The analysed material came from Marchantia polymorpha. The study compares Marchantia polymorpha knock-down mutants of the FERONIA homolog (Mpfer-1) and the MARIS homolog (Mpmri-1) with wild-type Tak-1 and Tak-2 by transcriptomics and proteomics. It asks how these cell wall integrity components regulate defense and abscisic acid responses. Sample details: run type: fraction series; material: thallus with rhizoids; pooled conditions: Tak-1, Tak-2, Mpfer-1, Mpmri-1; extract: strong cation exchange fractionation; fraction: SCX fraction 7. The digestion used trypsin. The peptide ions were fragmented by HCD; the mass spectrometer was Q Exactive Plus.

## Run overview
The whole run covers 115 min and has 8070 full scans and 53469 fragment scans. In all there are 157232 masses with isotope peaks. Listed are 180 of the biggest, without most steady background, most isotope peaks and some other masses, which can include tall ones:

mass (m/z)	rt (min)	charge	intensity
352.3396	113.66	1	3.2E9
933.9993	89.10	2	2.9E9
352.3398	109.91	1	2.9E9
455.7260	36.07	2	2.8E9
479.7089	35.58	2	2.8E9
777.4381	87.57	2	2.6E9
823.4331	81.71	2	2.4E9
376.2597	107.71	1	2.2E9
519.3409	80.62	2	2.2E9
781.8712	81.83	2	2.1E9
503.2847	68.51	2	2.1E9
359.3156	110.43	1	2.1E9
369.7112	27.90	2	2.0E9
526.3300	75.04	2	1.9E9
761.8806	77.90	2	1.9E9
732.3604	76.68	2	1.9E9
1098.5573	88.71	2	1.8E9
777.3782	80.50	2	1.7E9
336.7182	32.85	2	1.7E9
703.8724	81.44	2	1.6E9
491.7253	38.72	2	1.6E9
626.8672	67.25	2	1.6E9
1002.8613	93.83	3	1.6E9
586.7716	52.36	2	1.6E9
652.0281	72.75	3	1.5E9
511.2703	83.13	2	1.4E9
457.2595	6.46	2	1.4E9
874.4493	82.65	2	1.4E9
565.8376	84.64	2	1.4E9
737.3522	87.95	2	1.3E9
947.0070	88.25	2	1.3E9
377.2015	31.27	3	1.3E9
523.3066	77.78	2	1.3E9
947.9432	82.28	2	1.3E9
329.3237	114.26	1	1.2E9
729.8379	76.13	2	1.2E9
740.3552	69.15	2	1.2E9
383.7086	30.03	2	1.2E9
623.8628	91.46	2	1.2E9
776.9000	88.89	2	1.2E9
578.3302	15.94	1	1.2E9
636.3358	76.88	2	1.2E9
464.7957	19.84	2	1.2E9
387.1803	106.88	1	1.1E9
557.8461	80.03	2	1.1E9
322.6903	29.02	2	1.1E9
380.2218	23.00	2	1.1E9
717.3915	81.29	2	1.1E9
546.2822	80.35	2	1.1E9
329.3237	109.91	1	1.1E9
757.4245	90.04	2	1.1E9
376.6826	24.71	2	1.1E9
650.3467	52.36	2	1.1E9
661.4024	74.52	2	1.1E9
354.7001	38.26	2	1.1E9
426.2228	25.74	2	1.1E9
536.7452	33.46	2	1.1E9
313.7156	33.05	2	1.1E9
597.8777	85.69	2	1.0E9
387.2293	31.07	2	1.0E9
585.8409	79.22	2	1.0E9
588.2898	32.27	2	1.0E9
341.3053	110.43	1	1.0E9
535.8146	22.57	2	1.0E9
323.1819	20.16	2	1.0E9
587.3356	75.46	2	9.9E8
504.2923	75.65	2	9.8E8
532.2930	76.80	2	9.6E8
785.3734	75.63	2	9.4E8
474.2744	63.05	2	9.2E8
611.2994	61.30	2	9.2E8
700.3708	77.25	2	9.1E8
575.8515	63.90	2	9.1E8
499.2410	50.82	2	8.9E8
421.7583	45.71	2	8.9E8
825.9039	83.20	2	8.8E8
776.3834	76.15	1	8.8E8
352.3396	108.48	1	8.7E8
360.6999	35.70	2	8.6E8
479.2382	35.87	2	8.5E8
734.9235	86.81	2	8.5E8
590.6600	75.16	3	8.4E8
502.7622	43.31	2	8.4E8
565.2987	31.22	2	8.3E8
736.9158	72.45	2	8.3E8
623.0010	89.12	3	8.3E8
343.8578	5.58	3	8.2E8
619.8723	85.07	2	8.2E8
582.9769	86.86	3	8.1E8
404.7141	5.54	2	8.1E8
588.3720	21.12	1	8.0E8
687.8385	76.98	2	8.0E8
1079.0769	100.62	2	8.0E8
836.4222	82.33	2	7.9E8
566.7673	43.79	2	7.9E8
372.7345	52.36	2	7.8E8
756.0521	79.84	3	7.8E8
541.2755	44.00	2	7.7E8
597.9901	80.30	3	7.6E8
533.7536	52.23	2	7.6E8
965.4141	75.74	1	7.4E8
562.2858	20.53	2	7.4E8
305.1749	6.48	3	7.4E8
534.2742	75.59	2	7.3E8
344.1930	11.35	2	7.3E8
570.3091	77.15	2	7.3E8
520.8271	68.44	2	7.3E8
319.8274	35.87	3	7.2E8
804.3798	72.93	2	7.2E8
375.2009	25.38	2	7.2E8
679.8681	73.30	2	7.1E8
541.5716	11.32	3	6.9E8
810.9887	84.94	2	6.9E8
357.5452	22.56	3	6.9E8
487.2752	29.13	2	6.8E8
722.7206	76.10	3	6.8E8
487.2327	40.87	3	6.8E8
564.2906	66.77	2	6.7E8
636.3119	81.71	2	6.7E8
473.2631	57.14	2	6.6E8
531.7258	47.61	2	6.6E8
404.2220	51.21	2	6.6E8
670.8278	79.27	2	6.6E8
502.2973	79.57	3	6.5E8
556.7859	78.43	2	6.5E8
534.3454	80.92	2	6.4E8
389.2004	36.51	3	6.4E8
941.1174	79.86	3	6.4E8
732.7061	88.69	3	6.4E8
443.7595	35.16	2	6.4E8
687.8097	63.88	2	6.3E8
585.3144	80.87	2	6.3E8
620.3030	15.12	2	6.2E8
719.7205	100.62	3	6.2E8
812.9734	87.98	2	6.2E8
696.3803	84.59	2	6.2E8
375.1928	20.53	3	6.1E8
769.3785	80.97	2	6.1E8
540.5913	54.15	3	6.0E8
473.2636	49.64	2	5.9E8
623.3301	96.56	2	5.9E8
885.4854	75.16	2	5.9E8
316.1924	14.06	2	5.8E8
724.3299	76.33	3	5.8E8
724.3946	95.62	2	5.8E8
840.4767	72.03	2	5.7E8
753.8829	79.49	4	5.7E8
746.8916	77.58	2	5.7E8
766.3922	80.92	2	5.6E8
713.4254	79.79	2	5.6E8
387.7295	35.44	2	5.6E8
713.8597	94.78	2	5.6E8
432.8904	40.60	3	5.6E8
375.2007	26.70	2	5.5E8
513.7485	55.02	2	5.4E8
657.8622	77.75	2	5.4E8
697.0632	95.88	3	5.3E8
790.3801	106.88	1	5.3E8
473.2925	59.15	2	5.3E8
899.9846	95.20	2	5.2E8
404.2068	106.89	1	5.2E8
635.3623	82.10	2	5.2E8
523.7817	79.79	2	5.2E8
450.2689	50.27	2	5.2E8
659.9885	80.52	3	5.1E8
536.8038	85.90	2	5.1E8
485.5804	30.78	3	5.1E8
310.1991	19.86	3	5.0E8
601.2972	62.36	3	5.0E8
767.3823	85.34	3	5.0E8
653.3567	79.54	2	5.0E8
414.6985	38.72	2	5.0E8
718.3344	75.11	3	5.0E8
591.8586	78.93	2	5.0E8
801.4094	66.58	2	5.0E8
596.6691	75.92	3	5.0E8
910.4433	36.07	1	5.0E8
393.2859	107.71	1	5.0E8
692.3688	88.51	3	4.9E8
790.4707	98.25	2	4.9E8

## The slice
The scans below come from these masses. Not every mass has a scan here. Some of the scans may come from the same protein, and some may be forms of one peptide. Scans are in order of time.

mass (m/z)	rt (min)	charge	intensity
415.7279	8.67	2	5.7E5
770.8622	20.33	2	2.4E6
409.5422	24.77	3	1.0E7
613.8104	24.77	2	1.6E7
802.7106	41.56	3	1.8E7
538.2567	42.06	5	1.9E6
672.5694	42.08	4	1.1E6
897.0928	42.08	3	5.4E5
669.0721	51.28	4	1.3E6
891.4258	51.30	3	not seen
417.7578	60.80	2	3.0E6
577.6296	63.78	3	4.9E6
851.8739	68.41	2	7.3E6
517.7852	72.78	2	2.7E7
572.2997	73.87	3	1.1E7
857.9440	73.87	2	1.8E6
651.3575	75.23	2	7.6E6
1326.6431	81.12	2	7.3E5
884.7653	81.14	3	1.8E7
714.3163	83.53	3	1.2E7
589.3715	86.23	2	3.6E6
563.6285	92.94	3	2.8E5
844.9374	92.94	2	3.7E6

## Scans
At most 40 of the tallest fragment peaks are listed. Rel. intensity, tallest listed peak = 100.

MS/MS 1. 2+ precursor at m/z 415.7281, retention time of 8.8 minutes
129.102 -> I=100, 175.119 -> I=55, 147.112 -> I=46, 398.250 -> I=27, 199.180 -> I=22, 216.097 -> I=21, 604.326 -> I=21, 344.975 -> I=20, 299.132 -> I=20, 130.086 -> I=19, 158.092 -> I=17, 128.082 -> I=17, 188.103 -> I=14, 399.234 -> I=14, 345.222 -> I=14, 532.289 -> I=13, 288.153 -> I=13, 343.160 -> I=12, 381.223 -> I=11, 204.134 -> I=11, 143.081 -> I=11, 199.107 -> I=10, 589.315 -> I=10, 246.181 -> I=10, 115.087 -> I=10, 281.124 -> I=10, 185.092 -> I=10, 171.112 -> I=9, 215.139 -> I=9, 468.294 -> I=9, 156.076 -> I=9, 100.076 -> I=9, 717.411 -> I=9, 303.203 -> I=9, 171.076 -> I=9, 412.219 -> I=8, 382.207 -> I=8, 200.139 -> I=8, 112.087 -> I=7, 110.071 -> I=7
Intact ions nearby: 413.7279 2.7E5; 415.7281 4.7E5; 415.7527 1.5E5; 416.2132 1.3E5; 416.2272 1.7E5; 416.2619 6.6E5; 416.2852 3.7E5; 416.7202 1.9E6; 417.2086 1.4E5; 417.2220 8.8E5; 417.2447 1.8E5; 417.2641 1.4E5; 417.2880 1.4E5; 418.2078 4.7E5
First choice: VAAREER
Conf.: 65%
Protein: GAGA-binding transcriptional activator (AXG93_2535s1000, A0A176WT74), if the peptide is right
Peak labels: 112.087 immonium R-NH3, 158.092 y1-NH3, 171.112 b2, 175.119 y1, 381.223 b4-NH3, 398.250 b4, 589.315 y4

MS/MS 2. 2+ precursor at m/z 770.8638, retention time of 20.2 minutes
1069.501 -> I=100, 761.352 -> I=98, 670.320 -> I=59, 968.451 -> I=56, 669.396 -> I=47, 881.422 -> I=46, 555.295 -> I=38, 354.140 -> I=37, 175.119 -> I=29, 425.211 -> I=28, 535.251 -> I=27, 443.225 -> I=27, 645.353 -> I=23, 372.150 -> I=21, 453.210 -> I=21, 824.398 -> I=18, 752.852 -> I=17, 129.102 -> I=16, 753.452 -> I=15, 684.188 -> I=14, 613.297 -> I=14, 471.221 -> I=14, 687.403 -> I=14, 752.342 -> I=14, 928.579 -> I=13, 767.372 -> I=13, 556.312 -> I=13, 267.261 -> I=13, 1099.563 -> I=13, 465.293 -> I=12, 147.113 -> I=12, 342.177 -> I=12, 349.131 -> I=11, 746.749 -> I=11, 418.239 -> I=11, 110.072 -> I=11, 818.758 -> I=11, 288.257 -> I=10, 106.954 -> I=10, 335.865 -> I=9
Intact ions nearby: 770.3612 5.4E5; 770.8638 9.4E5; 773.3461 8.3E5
First choice: EAGGGVTSGGPDHGSVR picked at isotope +1
Conf.: 99%
Protein: Serine/threonine-protein phosphatase 4 regulatory subunit 3-like central domain-containing protein (Mp_7g09510, A0AAF6BXT1)
Peak labels: 110.072 immonium H, 175.119 y1, 354.140 b5-H2O, 372.150 b5, 418.239 y4, 443.225 a6, 453.210 b6-H2O, 471.221 b6, 535.251 y11++, 555.295 y5, 613.297 y13++, 670.320 y6, 761.352 precursor-H2O++, 767.372 y7, 824.398 y8, 881.422 y9, 968.451 y10, 1069.501 y11

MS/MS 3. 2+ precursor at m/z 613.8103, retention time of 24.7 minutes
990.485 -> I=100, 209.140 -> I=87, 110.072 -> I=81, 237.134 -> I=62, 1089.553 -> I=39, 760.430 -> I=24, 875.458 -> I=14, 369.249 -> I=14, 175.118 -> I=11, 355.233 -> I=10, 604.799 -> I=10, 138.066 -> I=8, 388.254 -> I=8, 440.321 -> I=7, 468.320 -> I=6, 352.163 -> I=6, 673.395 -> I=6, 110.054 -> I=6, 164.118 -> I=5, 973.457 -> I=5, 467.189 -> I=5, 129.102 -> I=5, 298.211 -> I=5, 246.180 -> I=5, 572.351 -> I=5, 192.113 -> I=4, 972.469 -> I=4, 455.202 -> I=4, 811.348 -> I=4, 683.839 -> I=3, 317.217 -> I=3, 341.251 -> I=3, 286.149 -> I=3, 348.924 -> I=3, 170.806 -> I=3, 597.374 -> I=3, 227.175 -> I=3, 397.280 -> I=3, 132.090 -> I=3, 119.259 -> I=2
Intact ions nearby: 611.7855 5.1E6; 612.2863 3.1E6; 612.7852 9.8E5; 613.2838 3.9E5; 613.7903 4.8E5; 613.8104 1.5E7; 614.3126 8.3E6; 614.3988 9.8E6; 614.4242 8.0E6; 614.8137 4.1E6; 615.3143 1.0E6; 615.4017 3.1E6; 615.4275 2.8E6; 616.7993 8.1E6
First choice: HVDDSTGVIQR
Conf.: 99%
Protein: Peptidase M16 N-terminal domain-containing protein (Mp_3g04410, A0AAF6AXD4)
Peak labels: 110.072 immonium H, 175.118 y1, 209.140 a2, 237.134 b2, 286.149 y2-NH3, 352.163 b3, 467.189 b4, 572.351 y5, 604.799 precursor-H2O++, 673.395 y6, 760.430 y7, 875.458 y8, 972.469 y9-H2O, 973.457 y9-NH3, 990.485 y9, 1089.553 y10

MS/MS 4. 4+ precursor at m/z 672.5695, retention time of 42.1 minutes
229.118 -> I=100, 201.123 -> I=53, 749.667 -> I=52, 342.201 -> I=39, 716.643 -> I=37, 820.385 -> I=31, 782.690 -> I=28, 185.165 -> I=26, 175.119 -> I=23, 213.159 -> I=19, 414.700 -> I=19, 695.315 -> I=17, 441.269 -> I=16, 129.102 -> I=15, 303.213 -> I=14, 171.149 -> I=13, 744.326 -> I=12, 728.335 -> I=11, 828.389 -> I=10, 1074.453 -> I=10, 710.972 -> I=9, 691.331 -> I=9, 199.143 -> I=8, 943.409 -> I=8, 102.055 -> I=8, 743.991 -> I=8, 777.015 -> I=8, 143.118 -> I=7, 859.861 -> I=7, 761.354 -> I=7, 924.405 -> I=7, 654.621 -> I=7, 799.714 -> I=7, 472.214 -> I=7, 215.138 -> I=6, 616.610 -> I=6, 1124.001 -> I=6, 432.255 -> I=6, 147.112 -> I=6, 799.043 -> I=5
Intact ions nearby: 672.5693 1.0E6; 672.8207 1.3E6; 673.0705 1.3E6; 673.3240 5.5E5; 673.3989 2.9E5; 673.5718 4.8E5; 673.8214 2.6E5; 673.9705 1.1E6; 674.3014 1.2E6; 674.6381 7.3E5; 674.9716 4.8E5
First choice: VEIVVGEDKENANM[Oxidation]SIDHSGDEKR
Conf.: 99%
Protein: Serine/threonine-protein phosphatase 4 regulatory subunit 3-like central domain-containing protein (Mp_7g09510, A0AAF6BXT1)
Peak labels: 102.055 immonium E, 171.149 int(VV-CO), 175.119 y1, 185.165 int(IV-CO), 199.143 int(VV), 201.123 a2, 213.159 int(IV), 229.118 b2, 303.213 y2, 342.201 b3, 414.700 y7++, 432.255 y3, 441.269 b4, 472.214 y8++, 654.621 y17+++, 691.331 y6, 695.315 b19+++, 716.643 y19+++, 749.667 y20+++, 782.690 y21+++, 820.385 y22+++, 828.389 y7, 859.861 y15++, 943.409 y8, 1074.453 y19++, 1124.001 y20++

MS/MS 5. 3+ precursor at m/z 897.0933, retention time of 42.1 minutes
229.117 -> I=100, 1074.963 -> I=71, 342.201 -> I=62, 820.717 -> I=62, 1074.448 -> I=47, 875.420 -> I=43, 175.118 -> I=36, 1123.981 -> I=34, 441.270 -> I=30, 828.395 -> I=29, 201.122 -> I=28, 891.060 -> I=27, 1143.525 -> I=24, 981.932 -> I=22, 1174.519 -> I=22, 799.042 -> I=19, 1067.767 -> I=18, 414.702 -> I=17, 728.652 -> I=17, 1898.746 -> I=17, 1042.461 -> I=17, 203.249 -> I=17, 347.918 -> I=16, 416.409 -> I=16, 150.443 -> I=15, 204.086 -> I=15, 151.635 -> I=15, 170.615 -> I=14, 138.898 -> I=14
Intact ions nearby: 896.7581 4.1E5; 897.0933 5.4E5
First choice: VEIVVGEDKENANM[Oxidation]SIDHSGDEKR picked at isotope +2
Conf.: 90%
Protein: Serine/threonine-protein phosphatase 4 regulatory subunit 3-like central domain-containing protein (Mp_7g09510, A0AAF6BXT1)
Peak labels: 175.118 y1, 201.122 a2, 229.117 b2, 342.201 b3, 414.702 y7++, 441.270 b4, 828.395 y7, 1042.461 y19-CH4SO++, 1074.448 y19++, 1123.981 y20++, 1143.525 y10

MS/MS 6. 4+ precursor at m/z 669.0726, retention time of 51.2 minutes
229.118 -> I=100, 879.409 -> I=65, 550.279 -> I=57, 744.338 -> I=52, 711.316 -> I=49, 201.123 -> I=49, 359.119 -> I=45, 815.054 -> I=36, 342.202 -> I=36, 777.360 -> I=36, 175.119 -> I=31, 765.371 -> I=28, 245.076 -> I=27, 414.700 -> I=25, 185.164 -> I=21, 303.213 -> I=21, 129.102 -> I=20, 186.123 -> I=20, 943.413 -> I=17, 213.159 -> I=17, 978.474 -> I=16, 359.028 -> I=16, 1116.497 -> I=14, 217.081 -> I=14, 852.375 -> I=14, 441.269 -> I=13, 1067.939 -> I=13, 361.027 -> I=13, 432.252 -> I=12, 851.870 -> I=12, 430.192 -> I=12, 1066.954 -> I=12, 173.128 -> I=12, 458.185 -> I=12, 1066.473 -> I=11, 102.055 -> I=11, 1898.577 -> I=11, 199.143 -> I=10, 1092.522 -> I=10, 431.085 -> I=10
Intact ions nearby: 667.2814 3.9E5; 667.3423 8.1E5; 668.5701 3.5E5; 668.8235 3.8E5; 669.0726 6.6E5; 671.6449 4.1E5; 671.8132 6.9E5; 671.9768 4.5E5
First choice: VEIVVGEDKENANMSIDHSGDEKR picked at isotope +2
Conf.: 80%
Could also be: VEIVVGEDKEN[Deamidated]ANMSIDHSGDEKR picked at isotope +1 - 5%; VEIVVGEDKENAN[Deamidated]MSIDHSGDEKR picked at isotope +1 - 5%
Deamidation and a 13C precursor both add about 1 Da.
Protein: Serine/threonine-protein phosphatase 4 regulatory subunit 3-like central domain-containing protein (Mp_7g09510, A0AAF6BXT1)
Peak labels, taking the likeliest candidate: 102.055 immonium E, 175.119 y1, 185.164 int(IV-CO), 199.143 int(VV), 201.123 a2, 213.159 int(IV), 217.081 int(ED-CO), 229.118 b2, 245.076 int(ED), 303.213 y2, 342.202 b3, 414.700 y7++, 430.192 int(GEDK), 432.252 y3, 441.269 b4, 711.316 y19+++, 744.338 y20+++, 777.360 y21+++, 815.054 y22+++, 851.870 y15++, 852.375 y15++ 13C, 943.413 y8, 1066.473 y19++

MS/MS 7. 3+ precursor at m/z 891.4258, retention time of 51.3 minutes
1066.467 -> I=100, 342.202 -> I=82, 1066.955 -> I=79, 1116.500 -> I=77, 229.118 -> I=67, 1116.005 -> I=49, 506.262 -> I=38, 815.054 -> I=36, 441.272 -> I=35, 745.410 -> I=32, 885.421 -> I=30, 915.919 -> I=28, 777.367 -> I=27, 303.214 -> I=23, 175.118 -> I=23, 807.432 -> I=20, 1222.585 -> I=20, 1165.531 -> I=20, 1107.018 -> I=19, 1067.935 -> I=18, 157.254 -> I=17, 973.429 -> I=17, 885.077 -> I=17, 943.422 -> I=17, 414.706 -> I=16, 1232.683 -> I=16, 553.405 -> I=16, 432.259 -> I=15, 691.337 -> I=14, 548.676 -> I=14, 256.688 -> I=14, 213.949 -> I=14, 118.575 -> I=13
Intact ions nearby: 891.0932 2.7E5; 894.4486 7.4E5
First choice: VEIVVGEDKENANMSIDHSGDEKR picked at isotope +1
Conf.: 99%
Protein: Serine/threonine-protein phosphatase 4 regulatory subunit 3-like central domain-containing protein (Mp_7g09510, A0AAF6BXT1)
Peak labels: 175.118 y1, 229.118 b2, 303.214 y2, 342.202 b3, 414.706 y7++, 432.259 y3, 441.272 b4, 691.337 y6, 815.054 y22+++, 885.077 precursor-H2O+++, 885.421 precursor-NH3+++, 915.919 y16++, 943.422 y8, 973.429 y17++, 1066.467 y19++, 1116.005 y20++, 1116.500 y20++ 13C, 1165.531 y21++

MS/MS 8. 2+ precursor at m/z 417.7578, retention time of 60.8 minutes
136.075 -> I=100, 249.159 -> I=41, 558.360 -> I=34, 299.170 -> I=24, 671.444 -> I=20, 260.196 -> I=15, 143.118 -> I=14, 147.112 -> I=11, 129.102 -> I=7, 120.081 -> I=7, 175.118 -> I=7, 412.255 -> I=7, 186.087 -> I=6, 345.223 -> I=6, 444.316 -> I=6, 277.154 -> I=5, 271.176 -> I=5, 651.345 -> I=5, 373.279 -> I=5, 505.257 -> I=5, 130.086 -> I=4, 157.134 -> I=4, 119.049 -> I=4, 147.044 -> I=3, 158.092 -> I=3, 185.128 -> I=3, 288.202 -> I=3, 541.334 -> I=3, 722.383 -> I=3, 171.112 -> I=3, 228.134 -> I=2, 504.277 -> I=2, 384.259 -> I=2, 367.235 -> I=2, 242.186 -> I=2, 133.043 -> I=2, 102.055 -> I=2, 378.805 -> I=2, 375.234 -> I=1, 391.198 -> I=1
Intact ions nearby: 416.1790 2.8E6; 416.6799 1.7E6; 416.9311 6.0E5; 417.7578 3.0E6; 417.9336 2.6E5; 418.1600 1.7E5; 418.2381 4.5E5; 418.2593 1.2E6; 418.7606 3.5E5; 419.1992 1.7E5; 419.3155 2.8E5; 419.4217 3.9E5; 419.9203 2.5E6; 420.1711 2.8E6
First choice: YLNALLK
Conf.: 99%
Protein: Peptidase M16 N-terminal domain-containing protein (Mp_3g04410, A0AAF6AXD4)
Peak labels: 129.102 y1-H2O, 130.086 y1-NH3, 136.075 immonium Y, 147.112 y1, 157.134 int(AL-CO), 158.092 int(NA-CO), 185.128 int(AL), 186.087 int(NA), 228.134 int(LN), 242.186 y2-H2O, 249.159 a2, 260.196 y2, 277.154 b2, 299.170 int(LNA), 373.279 y3, 391.198 b3, 412.255 int(LNAL), 444.316 y4, 541.334 y5-NH3, 558.360 y5, 671.444 y6

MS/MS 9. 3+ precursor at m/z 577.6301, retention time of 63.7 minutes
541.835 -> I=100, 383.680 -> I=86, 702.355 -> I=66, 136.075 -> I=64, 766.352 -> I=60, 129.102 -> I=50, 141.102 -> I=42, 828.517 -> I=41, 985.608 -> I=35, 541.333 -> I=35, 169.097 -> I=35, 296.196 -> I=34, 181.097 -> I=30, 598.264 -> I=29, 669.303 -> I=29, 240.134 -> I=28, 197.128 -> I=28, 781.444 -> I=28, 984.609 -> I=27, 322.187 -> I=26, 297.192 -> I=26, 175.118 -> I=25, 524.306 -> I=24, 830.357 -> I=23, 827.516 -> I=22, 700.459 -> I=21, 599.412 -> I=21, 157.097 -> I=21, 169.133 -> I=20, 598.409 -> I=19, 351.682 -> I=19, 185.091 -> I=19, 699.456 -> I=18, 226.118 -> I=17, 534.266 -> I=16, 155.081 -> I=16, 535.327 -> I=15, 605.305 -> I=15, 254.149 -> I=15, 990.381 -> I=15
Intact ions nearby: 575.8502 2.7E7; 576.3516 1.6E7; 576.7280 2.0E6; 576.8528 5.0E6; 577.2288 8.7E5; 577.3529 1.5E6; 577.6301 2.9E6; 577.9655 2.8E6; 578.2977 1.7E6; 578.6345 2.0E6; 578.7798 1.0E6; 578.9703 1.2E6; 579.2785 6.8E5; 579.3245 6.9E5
First choice: EKPVVIDPSPAFEM[Oxidation]R
Conf.: 90%
Protein: Peptidase M16 N-terminal domain-containing protein (Mp_3g04410, A0AAF6AXD4)
Peak labels: 169.097 b3-H2O++, 175.118 y1, 240.134 b2-H2O, 296.196 int(PVV), 351.682 y6-CH4SO++, 383.680 y6++, 524.306 int(PVVID), 534.266 y4-CH4SO, 535.327 b5-H2O, 598.264 y4, 605.305 y5-CH4SO, 669.303 y5, 702.355 y6-CH4SO, 766.352 y6, 781.444 b7

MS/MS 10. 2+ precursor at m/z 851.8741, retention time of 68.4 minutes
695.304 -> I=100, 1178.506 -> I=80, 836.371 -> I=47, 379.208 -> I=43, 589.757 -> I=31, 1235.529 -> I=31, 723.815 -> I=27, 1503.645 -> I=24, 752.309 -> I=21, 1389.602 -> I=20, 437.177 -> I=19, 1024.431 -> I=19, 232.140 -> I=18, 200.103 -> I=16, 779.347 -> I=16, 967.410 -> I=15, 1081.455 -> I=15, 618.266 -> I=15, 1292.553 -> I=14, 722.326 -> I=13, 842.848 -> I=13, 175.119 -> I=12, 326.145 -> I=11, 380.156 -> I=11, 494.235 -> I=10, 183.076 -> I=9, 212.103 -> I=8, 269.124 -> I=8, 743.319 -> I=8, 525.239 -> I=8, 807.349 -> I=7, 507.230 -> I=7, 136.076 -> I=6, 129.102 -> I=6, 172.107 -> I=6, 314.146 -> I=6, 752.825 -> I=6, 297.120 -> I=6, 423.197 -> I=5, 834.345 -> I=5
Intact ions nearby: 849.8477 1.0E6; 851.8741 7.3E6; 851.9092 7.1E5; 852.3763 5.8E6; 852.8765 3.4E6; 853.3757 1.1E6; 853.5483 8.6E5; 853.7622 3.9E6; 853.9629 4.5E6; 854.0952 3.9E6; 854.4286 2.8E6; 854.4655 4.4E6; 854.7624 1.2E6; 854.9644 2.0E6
First choice: AQGGPGGPGGMGGPMDFGR
Conf.: 99%
Protein: a variant or close relative of AAA+ ATPase domain-containing protein (AXG93_2528s1390, A0A176WQF9)
Peak labels: 172.107 a2, 175.119 y1, 183.076 b2-NH3, 200.103 b2, 212.103 int(GGP), 232.140 y2, 269.124 int(GGPG), 297.120 b4-NH3, 314.146 b4, 379.208 y3, 423.197 int(PGGPGG), 494.235 y4, 507.230 b7-H2O, 525.239 b7, 589.757 y12++, 618.266 y13++, 695.304 y15++, 722.326 y6, 723.815 y16++, 743.319 y17-H2O++, 779.347 y7, 807.349 y18-H2O++, 836.371 y8, 967.410 y9, 1024.431 y10, 1081.455 y11, 1178.506 y12, 1235.529 y13, 1292.553 y14, 1389.602 y15, 1503.645 y17

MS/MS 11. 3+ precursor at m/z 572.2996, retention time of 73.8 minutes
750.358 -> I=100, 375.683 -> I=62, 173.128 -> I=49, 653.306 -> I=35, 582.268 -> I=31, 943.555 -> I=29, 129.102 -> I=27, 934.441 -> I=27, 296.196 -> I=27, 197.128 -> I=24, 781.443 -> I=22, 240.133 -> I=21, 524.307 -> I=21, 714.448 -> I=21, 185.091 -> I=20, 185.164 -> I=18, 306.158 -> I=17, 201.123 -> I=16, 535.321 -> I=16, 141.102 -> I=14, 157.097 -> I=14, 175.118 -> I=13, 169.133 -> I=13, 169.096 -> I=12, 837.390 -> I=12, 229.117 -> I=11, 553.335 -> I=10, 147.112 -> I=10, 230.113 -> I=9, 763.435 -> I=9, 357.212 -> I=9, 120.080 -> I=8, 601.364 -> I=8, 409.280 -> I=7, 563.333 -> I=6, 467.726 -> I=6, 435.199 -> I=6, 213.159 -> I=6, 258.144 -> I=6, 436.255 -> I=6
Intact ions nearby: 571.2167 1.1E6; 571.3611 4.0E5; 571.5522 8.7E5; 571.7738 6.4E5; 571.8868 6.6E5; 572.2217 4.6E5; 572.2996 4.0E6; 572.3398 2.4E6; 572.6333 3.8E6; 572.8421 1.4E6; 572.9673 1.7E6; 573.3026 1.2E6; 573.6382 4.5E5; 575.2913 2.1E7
Against scan 9, the neutral mass is about 15.99 Da lighter. Shared peaks include that scan's b7 and y1. Moved by the same mass, divided by the ion's charge: scan 9's y4 to 582.268, y5 to 653.306, y6 to 750.358, y6++ to 375.683.
First choice: EKPVVIDPSPAFEMR
Conf.: 99%
Protein: Peptidase M16 N-terminal domain-containing protein (Mp_3g04410, A0AAF6AXD4)
Peak labels: 120.080 immonium F, 157.097 int(PS-CO), 169.096 b3-H2O++, 169.133 int(PV-CO), 175.118 y1, 185.091 int(PS), 185.164 int(VI-CO), 197.128 int(PV), 201.123 int(ID-CO), 213.159 int(VI), 229.117 int(ID), 240.133 b2-H2O, 258.144 b2, 296.196 int(PVV), 306.158 y2, 375.683 y6++, 409.280 int(PVVI), 435.199 y3, 436.255 b4-H2O, 467.726 y8++, 524.307 int(PVVID), 535.321 b5-H2O, 553.335 b5, 582.268 y4, 653.306 y5, 750.358 y6, 763.435 b7-H2O, 781.443 b7, 837.390 y7, 934.441 y8

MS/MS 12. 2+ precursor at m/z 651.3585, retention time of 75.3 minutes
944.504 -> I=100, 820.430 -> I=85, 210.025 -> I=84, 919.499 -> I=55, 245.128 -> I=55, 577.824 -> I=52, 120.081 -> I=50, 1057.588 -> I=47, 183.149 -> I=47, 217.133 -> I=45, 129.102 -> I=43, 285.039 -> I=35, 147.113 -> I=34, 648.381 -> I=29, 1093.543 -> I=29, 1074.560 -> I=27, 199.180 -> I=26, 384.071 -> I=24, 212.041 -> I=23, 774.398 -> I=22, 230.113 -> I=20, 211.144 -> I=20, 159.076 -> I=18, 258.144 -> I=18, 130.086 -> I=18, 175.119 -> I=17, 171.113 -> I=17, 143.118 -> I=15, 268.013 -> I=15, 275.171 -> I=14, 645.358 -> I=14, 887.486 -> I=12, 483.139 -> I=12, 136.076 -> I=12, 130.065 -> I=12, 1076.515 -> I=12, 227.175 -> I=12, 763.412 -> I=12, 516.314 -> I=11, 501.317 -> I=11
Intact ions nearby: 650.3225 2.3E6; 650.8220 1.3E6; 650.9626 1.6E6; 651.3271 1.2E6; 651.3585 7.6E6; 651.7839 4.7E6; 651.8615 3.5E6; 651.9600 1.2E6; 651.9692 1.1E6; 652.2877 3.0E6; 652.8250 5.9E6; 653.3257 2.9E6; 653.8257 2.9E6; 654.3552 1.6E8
First choice: FPIGLEEQIQK
Conf.: 99%
Protein: Peptidase M16 N-terminal domain-containing protein (Mp_3g04410, A0AAF6AXD4)
Peak labels: 120.081 immonium F, 129.102 y1-H2O, 130.086 y1-NH3, 143.118 int(IG-CO), 147.113 y1, 171.113 int(IG), 183.149 int(PI-CO), 211.144 int(PI), 217.133 a2, 245.128 b2, 258.144 y2-NH3, 275.171 y2, 516.314 y4, 577.824 y10++, 645.358 y5, 774.398 y6, 887.486 y7, 944.504 y8, 1057.588 y9

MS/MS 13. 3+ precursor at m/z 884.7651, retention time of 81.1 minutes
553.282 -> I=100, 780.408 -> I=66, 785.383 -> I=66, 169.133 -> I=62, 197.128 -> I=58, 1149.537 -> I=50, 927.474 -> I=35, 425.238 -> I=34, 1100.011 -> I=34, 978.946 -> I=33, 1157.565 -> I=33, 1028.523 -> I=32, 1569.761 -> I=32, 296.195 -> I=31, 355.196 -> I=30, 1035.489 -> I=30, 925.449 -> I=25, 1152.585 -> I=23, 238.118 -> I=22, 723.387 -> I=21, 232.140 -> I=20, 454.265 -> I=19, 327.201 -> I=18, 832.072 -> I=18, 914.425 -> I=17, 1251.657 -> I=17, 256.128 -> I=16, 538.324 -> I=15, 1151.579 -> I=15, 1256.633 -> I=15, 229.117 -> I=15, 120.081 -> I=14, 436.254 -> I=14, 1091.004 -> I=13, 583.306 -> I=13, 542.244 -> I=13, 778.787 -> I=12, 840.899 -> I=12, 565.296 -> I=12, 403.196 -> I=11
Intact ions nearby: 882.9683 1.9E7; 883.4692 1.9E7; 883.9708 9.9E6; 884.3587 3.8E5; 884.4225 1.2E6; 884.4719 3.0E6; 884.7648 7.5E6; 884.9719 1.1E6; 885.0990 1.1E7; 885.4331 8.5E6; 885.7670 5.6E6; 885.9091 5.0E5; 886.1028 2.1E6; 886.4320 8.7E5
First choice: GTPVVEIEEEPSEVETFGGLPSHGR
Conf.: 99%
Protein: Peptidase M16 N-terminal domain-containing protein (Mp_3g04410, A0AAF6AXD4)
Peak labels: 120.081 immonium F, 169.133 int(PV-CO), 197.128 int(PV), 229.117 int(VE), 232.140 y2, 238.118 b3-H2O, 256.128 b3, 296.195 int(PVV), 327.201 a4, 355.196 b4, 425.238 int(PVVE), 436.254 b5-H2O, 454.265 b5, 538.324 int(PVVEI), 542.244 int(PSEVE), 553.282 y5, 565.296 b6-H2O, 583.306 b6, 723.387 y7, 780.408 y8, 785.383 y15++, 832.072 y23+++, 840.899 y16-H2O++, 914.425 y17++, 927.474 y9, 978.946 y18++, 1028.523 y10, 1035.489 y19++, 1091.004 y20-H2O++, 1100.011 y20++, 1149.537 y21++, 1157.565 y11, 1256.633 y12, 1569.761 y15

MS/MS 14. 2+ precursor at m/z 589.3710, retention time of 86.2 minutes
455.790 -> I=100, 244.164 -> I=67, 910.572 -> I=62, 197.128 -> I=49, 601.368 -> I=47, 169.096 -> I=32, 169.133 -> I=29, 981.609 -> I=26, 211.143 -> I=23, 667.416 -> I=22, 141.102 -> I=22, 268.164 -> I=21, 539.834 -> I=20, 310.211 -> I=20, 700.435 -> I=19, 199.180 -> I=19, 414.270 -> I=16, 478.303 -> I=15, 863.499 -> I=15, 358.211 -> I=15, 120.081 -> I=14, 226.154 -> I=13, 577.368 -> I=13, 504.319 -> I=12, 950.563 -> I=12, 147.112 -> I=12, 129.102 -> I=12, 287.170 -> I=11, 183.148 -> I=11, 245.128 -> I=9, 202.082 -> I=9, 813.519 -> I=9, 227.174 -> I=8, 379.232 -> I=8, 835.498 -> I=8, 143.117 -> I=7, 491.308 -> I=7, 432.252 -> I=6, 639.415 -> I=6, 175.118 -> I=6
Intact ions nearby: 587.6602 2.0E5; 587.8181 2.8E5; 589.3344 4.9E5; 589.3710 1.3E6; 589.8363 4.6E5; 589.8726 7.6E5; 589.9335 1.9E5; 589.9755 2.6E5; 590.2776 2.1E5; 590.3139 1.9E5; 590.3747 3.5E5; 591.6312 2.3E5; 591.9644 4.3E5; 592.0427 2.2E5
First choice: VPAPLVPFIPK
Conf.: 99%
Protein: Serine/threonine-protein phosphatase 4 regulatory subunit 3-like central domain-containing protein (Mp_7g09510, A0AAF6BXT1)
Peak labels: 120.081 immonium F, 129.102 y1-H2O, 141.102 int(PA-CO), 147.112 y1, 169.096 int(PA), 169.133 a2, 183.148 int(PL-CO), 197.128 b2, 211.143 int(PL), 226.154 y2-H2O, 244.164 y2, 245.128 int(PF), 268.164 b3, 310.211 int(PLV), 358.211 int(PFI), 379.232 int(PAPL), 455.790 y8++, 478.303 b5, 491.308 y9++, 504.319 y4, 539.834 y10++, 577.368 b6, 601.368 y5, 667.416 int(PLVPFI), 700.435 y6, 813.519 y7, 910.572 y8, 981.609 y9

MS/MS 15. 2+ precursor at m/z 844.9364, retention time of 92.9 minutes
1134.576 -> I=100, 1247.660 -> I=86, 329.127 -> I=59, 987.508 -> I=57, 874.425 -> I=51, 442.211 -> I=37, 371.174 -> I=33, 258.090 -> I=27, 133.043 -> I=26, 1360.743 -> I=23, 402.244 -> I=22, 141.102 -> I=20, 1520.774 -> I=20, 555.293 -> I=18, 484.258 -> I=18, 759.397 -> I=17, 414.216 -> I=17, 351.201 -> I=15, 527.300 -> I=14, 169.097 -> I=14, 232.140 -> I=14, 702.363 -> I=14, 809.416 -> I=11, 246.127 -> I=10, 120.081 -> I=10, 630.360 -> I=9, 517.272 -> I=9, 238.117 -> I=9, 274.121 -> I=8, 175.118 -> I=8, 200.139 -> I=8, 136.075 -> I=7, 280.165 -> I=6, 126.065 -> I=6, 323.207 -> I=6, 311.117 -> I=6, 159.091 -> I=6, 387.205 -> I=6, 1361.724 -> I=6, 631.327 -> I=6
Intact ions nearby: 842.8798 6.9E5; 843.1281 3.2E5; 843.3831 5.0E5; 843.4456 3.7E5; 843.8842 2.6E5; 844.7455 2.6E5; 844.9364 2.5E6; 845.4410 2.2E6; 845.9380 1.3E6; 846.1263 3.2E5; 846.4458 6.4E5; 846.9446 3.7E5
First choice: APC[Carbamidomethyl]ILFIDEIDAVGR
Conf.: 99%
Protein: AAA+ ATPase domain-containing protein (AXG93_2528s1390, A0A176WQF9)
Peak labels: 120.081 immonium F, 133.043 immonium C(cam), 141.102 a2, 169.097 b2, 175.118 y1, 232.140 y2, 246.127 int(C[Carbamidomethyl]I-CO), 258.090 int(PC[Carbamidomethyl]), 274.121 int(C[Carbamidomethyl]I), 311.117 b3-H2O, 329.127 b3, 371.174 int(PC[Carbamidomethyl]I), 387.205 int(C[Carbamidomethyl]IL), 402.244 y4, 414.216 a4, 442.211 b4, 484.258 int(PC[Carbamidomethyl]IL), 517.272 y5, 527.300 a5, 555.293 b5, 630.360 y6, 631.327 int(PC[Carbamidomethyl]ILF), 702.363 b6, 759.397 y7, 809.416 y14++, 874.425 y8, 987.508 y9, 1134.576 y10, 1247.660 y11, 1360.743 y12, 1520.774 y13

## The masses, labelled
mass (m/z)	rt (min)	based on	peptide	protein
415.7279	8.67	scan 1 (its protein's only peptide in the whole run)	VAAREER (uncertain)	GAGA-binding transcriptional activator (A0A176WT74), if the peptide is right (rests on one peptide)
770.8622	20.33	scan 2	EAGGGVTSGGPDHGSVR picked at isotope +1	Serine/threonine-protein phosphatase 4 regulatory subunit 3-like central domain-containing protein (A0AAF6BXT1)
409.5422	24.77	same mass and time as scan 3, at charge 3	HVDDSTGVIQR	Peptidase M16 N-terminal domain-containing protein (A0AAF6AXD4)
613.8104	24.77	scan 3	HVDDSTGVIQR	Peptidase M16 N-terminal domain-containing protein (A0AAF6AXD4)
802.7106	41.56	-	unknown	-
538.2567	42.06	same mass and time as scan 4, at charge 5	VEIVVGEDKENANM[Oxidation]SIDHSGDEKR	Serine/threonine-protein phosphatase 4 regulatory subunit 3-like central domain-containing protein (A0AAF6BXT1)
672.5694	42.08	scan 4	VEIVVGEDKENANM[Oxidation]SIDHSGDEKR	Serine/threonine-protein phosphatase 4 regulatory subunit 3-like central domain-containing protein (A0AAF6BXT1)
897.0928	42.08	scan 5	VEIVVGEDKENANM[Oxidation]SIDHSGDEKR picked at isotope +2	Serine/threonine-protein phosphatase 4 regulatory subunit 3-like central domain-containing protein (A0AAF6BXT1)
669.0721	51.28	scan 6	VEIVVGEDKENANMSIDHSGDEKR picked at isotope +2 (uncertain)	Serine/threonine-protein phosphatase 4 regulatory subunit 3-like central domain-containing protein (A0AAF6BXT1)
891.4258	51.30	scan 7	VEIVVGEDKENANMSIDHSGDEKR picked at isotope +1	Serine/threonine-protein phosphatase 4 regulatory subunit 3-like central domain-containing protein (A0AAF6BXT1)
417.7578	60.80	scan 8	YLNALLK	Peptidase M16 N-terminal domain-containing protein (A0AAF6AXD4)
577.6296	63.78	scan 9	EKPVVIDPSPAFEM[Oxidation]R	Peptidase M16 N-terminal domain-containing protein (A0AAF6AXD4)
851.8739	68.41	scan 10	AQGGPGGPGGMGGPMDFGR	a variant or close relative of AAA+ ATPase domain-containing protein (A0A176WQF9)
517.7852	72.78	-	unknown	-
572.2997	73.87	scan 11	EKPVVIDPSPAFEMR	Peptidase M16 N-terminal domain-containing protein (A0AAF6AXD4)
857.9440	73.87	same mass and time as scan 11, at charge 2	EKPVVIDPSPAFEMR	Peptidase M16 N-terminal domain-containing protein (A0AAF6AXD4)
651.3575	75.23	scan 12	FPIGLEEQIQK	Peptidase M16 N-terminal domain-containing protein (A0AAF6AXD4)
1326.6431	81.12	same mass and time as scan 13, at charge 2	GTPVVEIEEEPSEVETFGGLPSHGR	Peptidase M16 N-terminal domain-containing protein (A0AAF6AXD4)
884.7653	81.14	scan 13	GTPVVEIEEEPSEVETFGGLPSHGR	Peptidase M16 N-terminal domain-containing protein (A0AAF6AXD4)
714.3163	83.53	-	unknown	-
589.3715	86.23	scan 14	VPAPLVPFIPK	Serine/threonine-protein phosphatase 4 regulatory subunit 3-like central domain-containing protein (A0AAF6BXT1)
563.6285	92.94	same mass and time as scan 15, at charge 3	APC[Carbamidomethyl]ILFIDEIDAVGR	AAA+ ATPase domain-containing protein (A0A176WQF9)
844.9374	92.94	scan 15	APC[Carbamidomethyl]ILFIDEIDAVGR	AAA+ ATPase domain-containing protein (A0A176WQF9)

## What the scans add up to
- Scans 2, 4, 5, 6, 7 and 14: 3 peptides of Serine/threonine-protein phosphatase 4 regulatory subunit 3-like central domain-containing protein (Mp_7g09510, A0AAF6BXT1). These scans cover residues 506-516, 672-688 and 880-903 of its 999 residues.
- Scans 3, 8, 9, 11, 12 and 13: 5 peptides of Peptidase M16 N-terminal domain-containing protein (Mp_3g04410, A0AAF6AXD4). These scans cover residues 382-392, 594-600, 756-766, 988-1002 and 1244-1268 of its 1278 residues.
- Scans 10 and 15: 2 peptides of AAA+ ATPase domain-containing protein (AXG93_2528s1390, A0A176WQF9) or of its close relatives.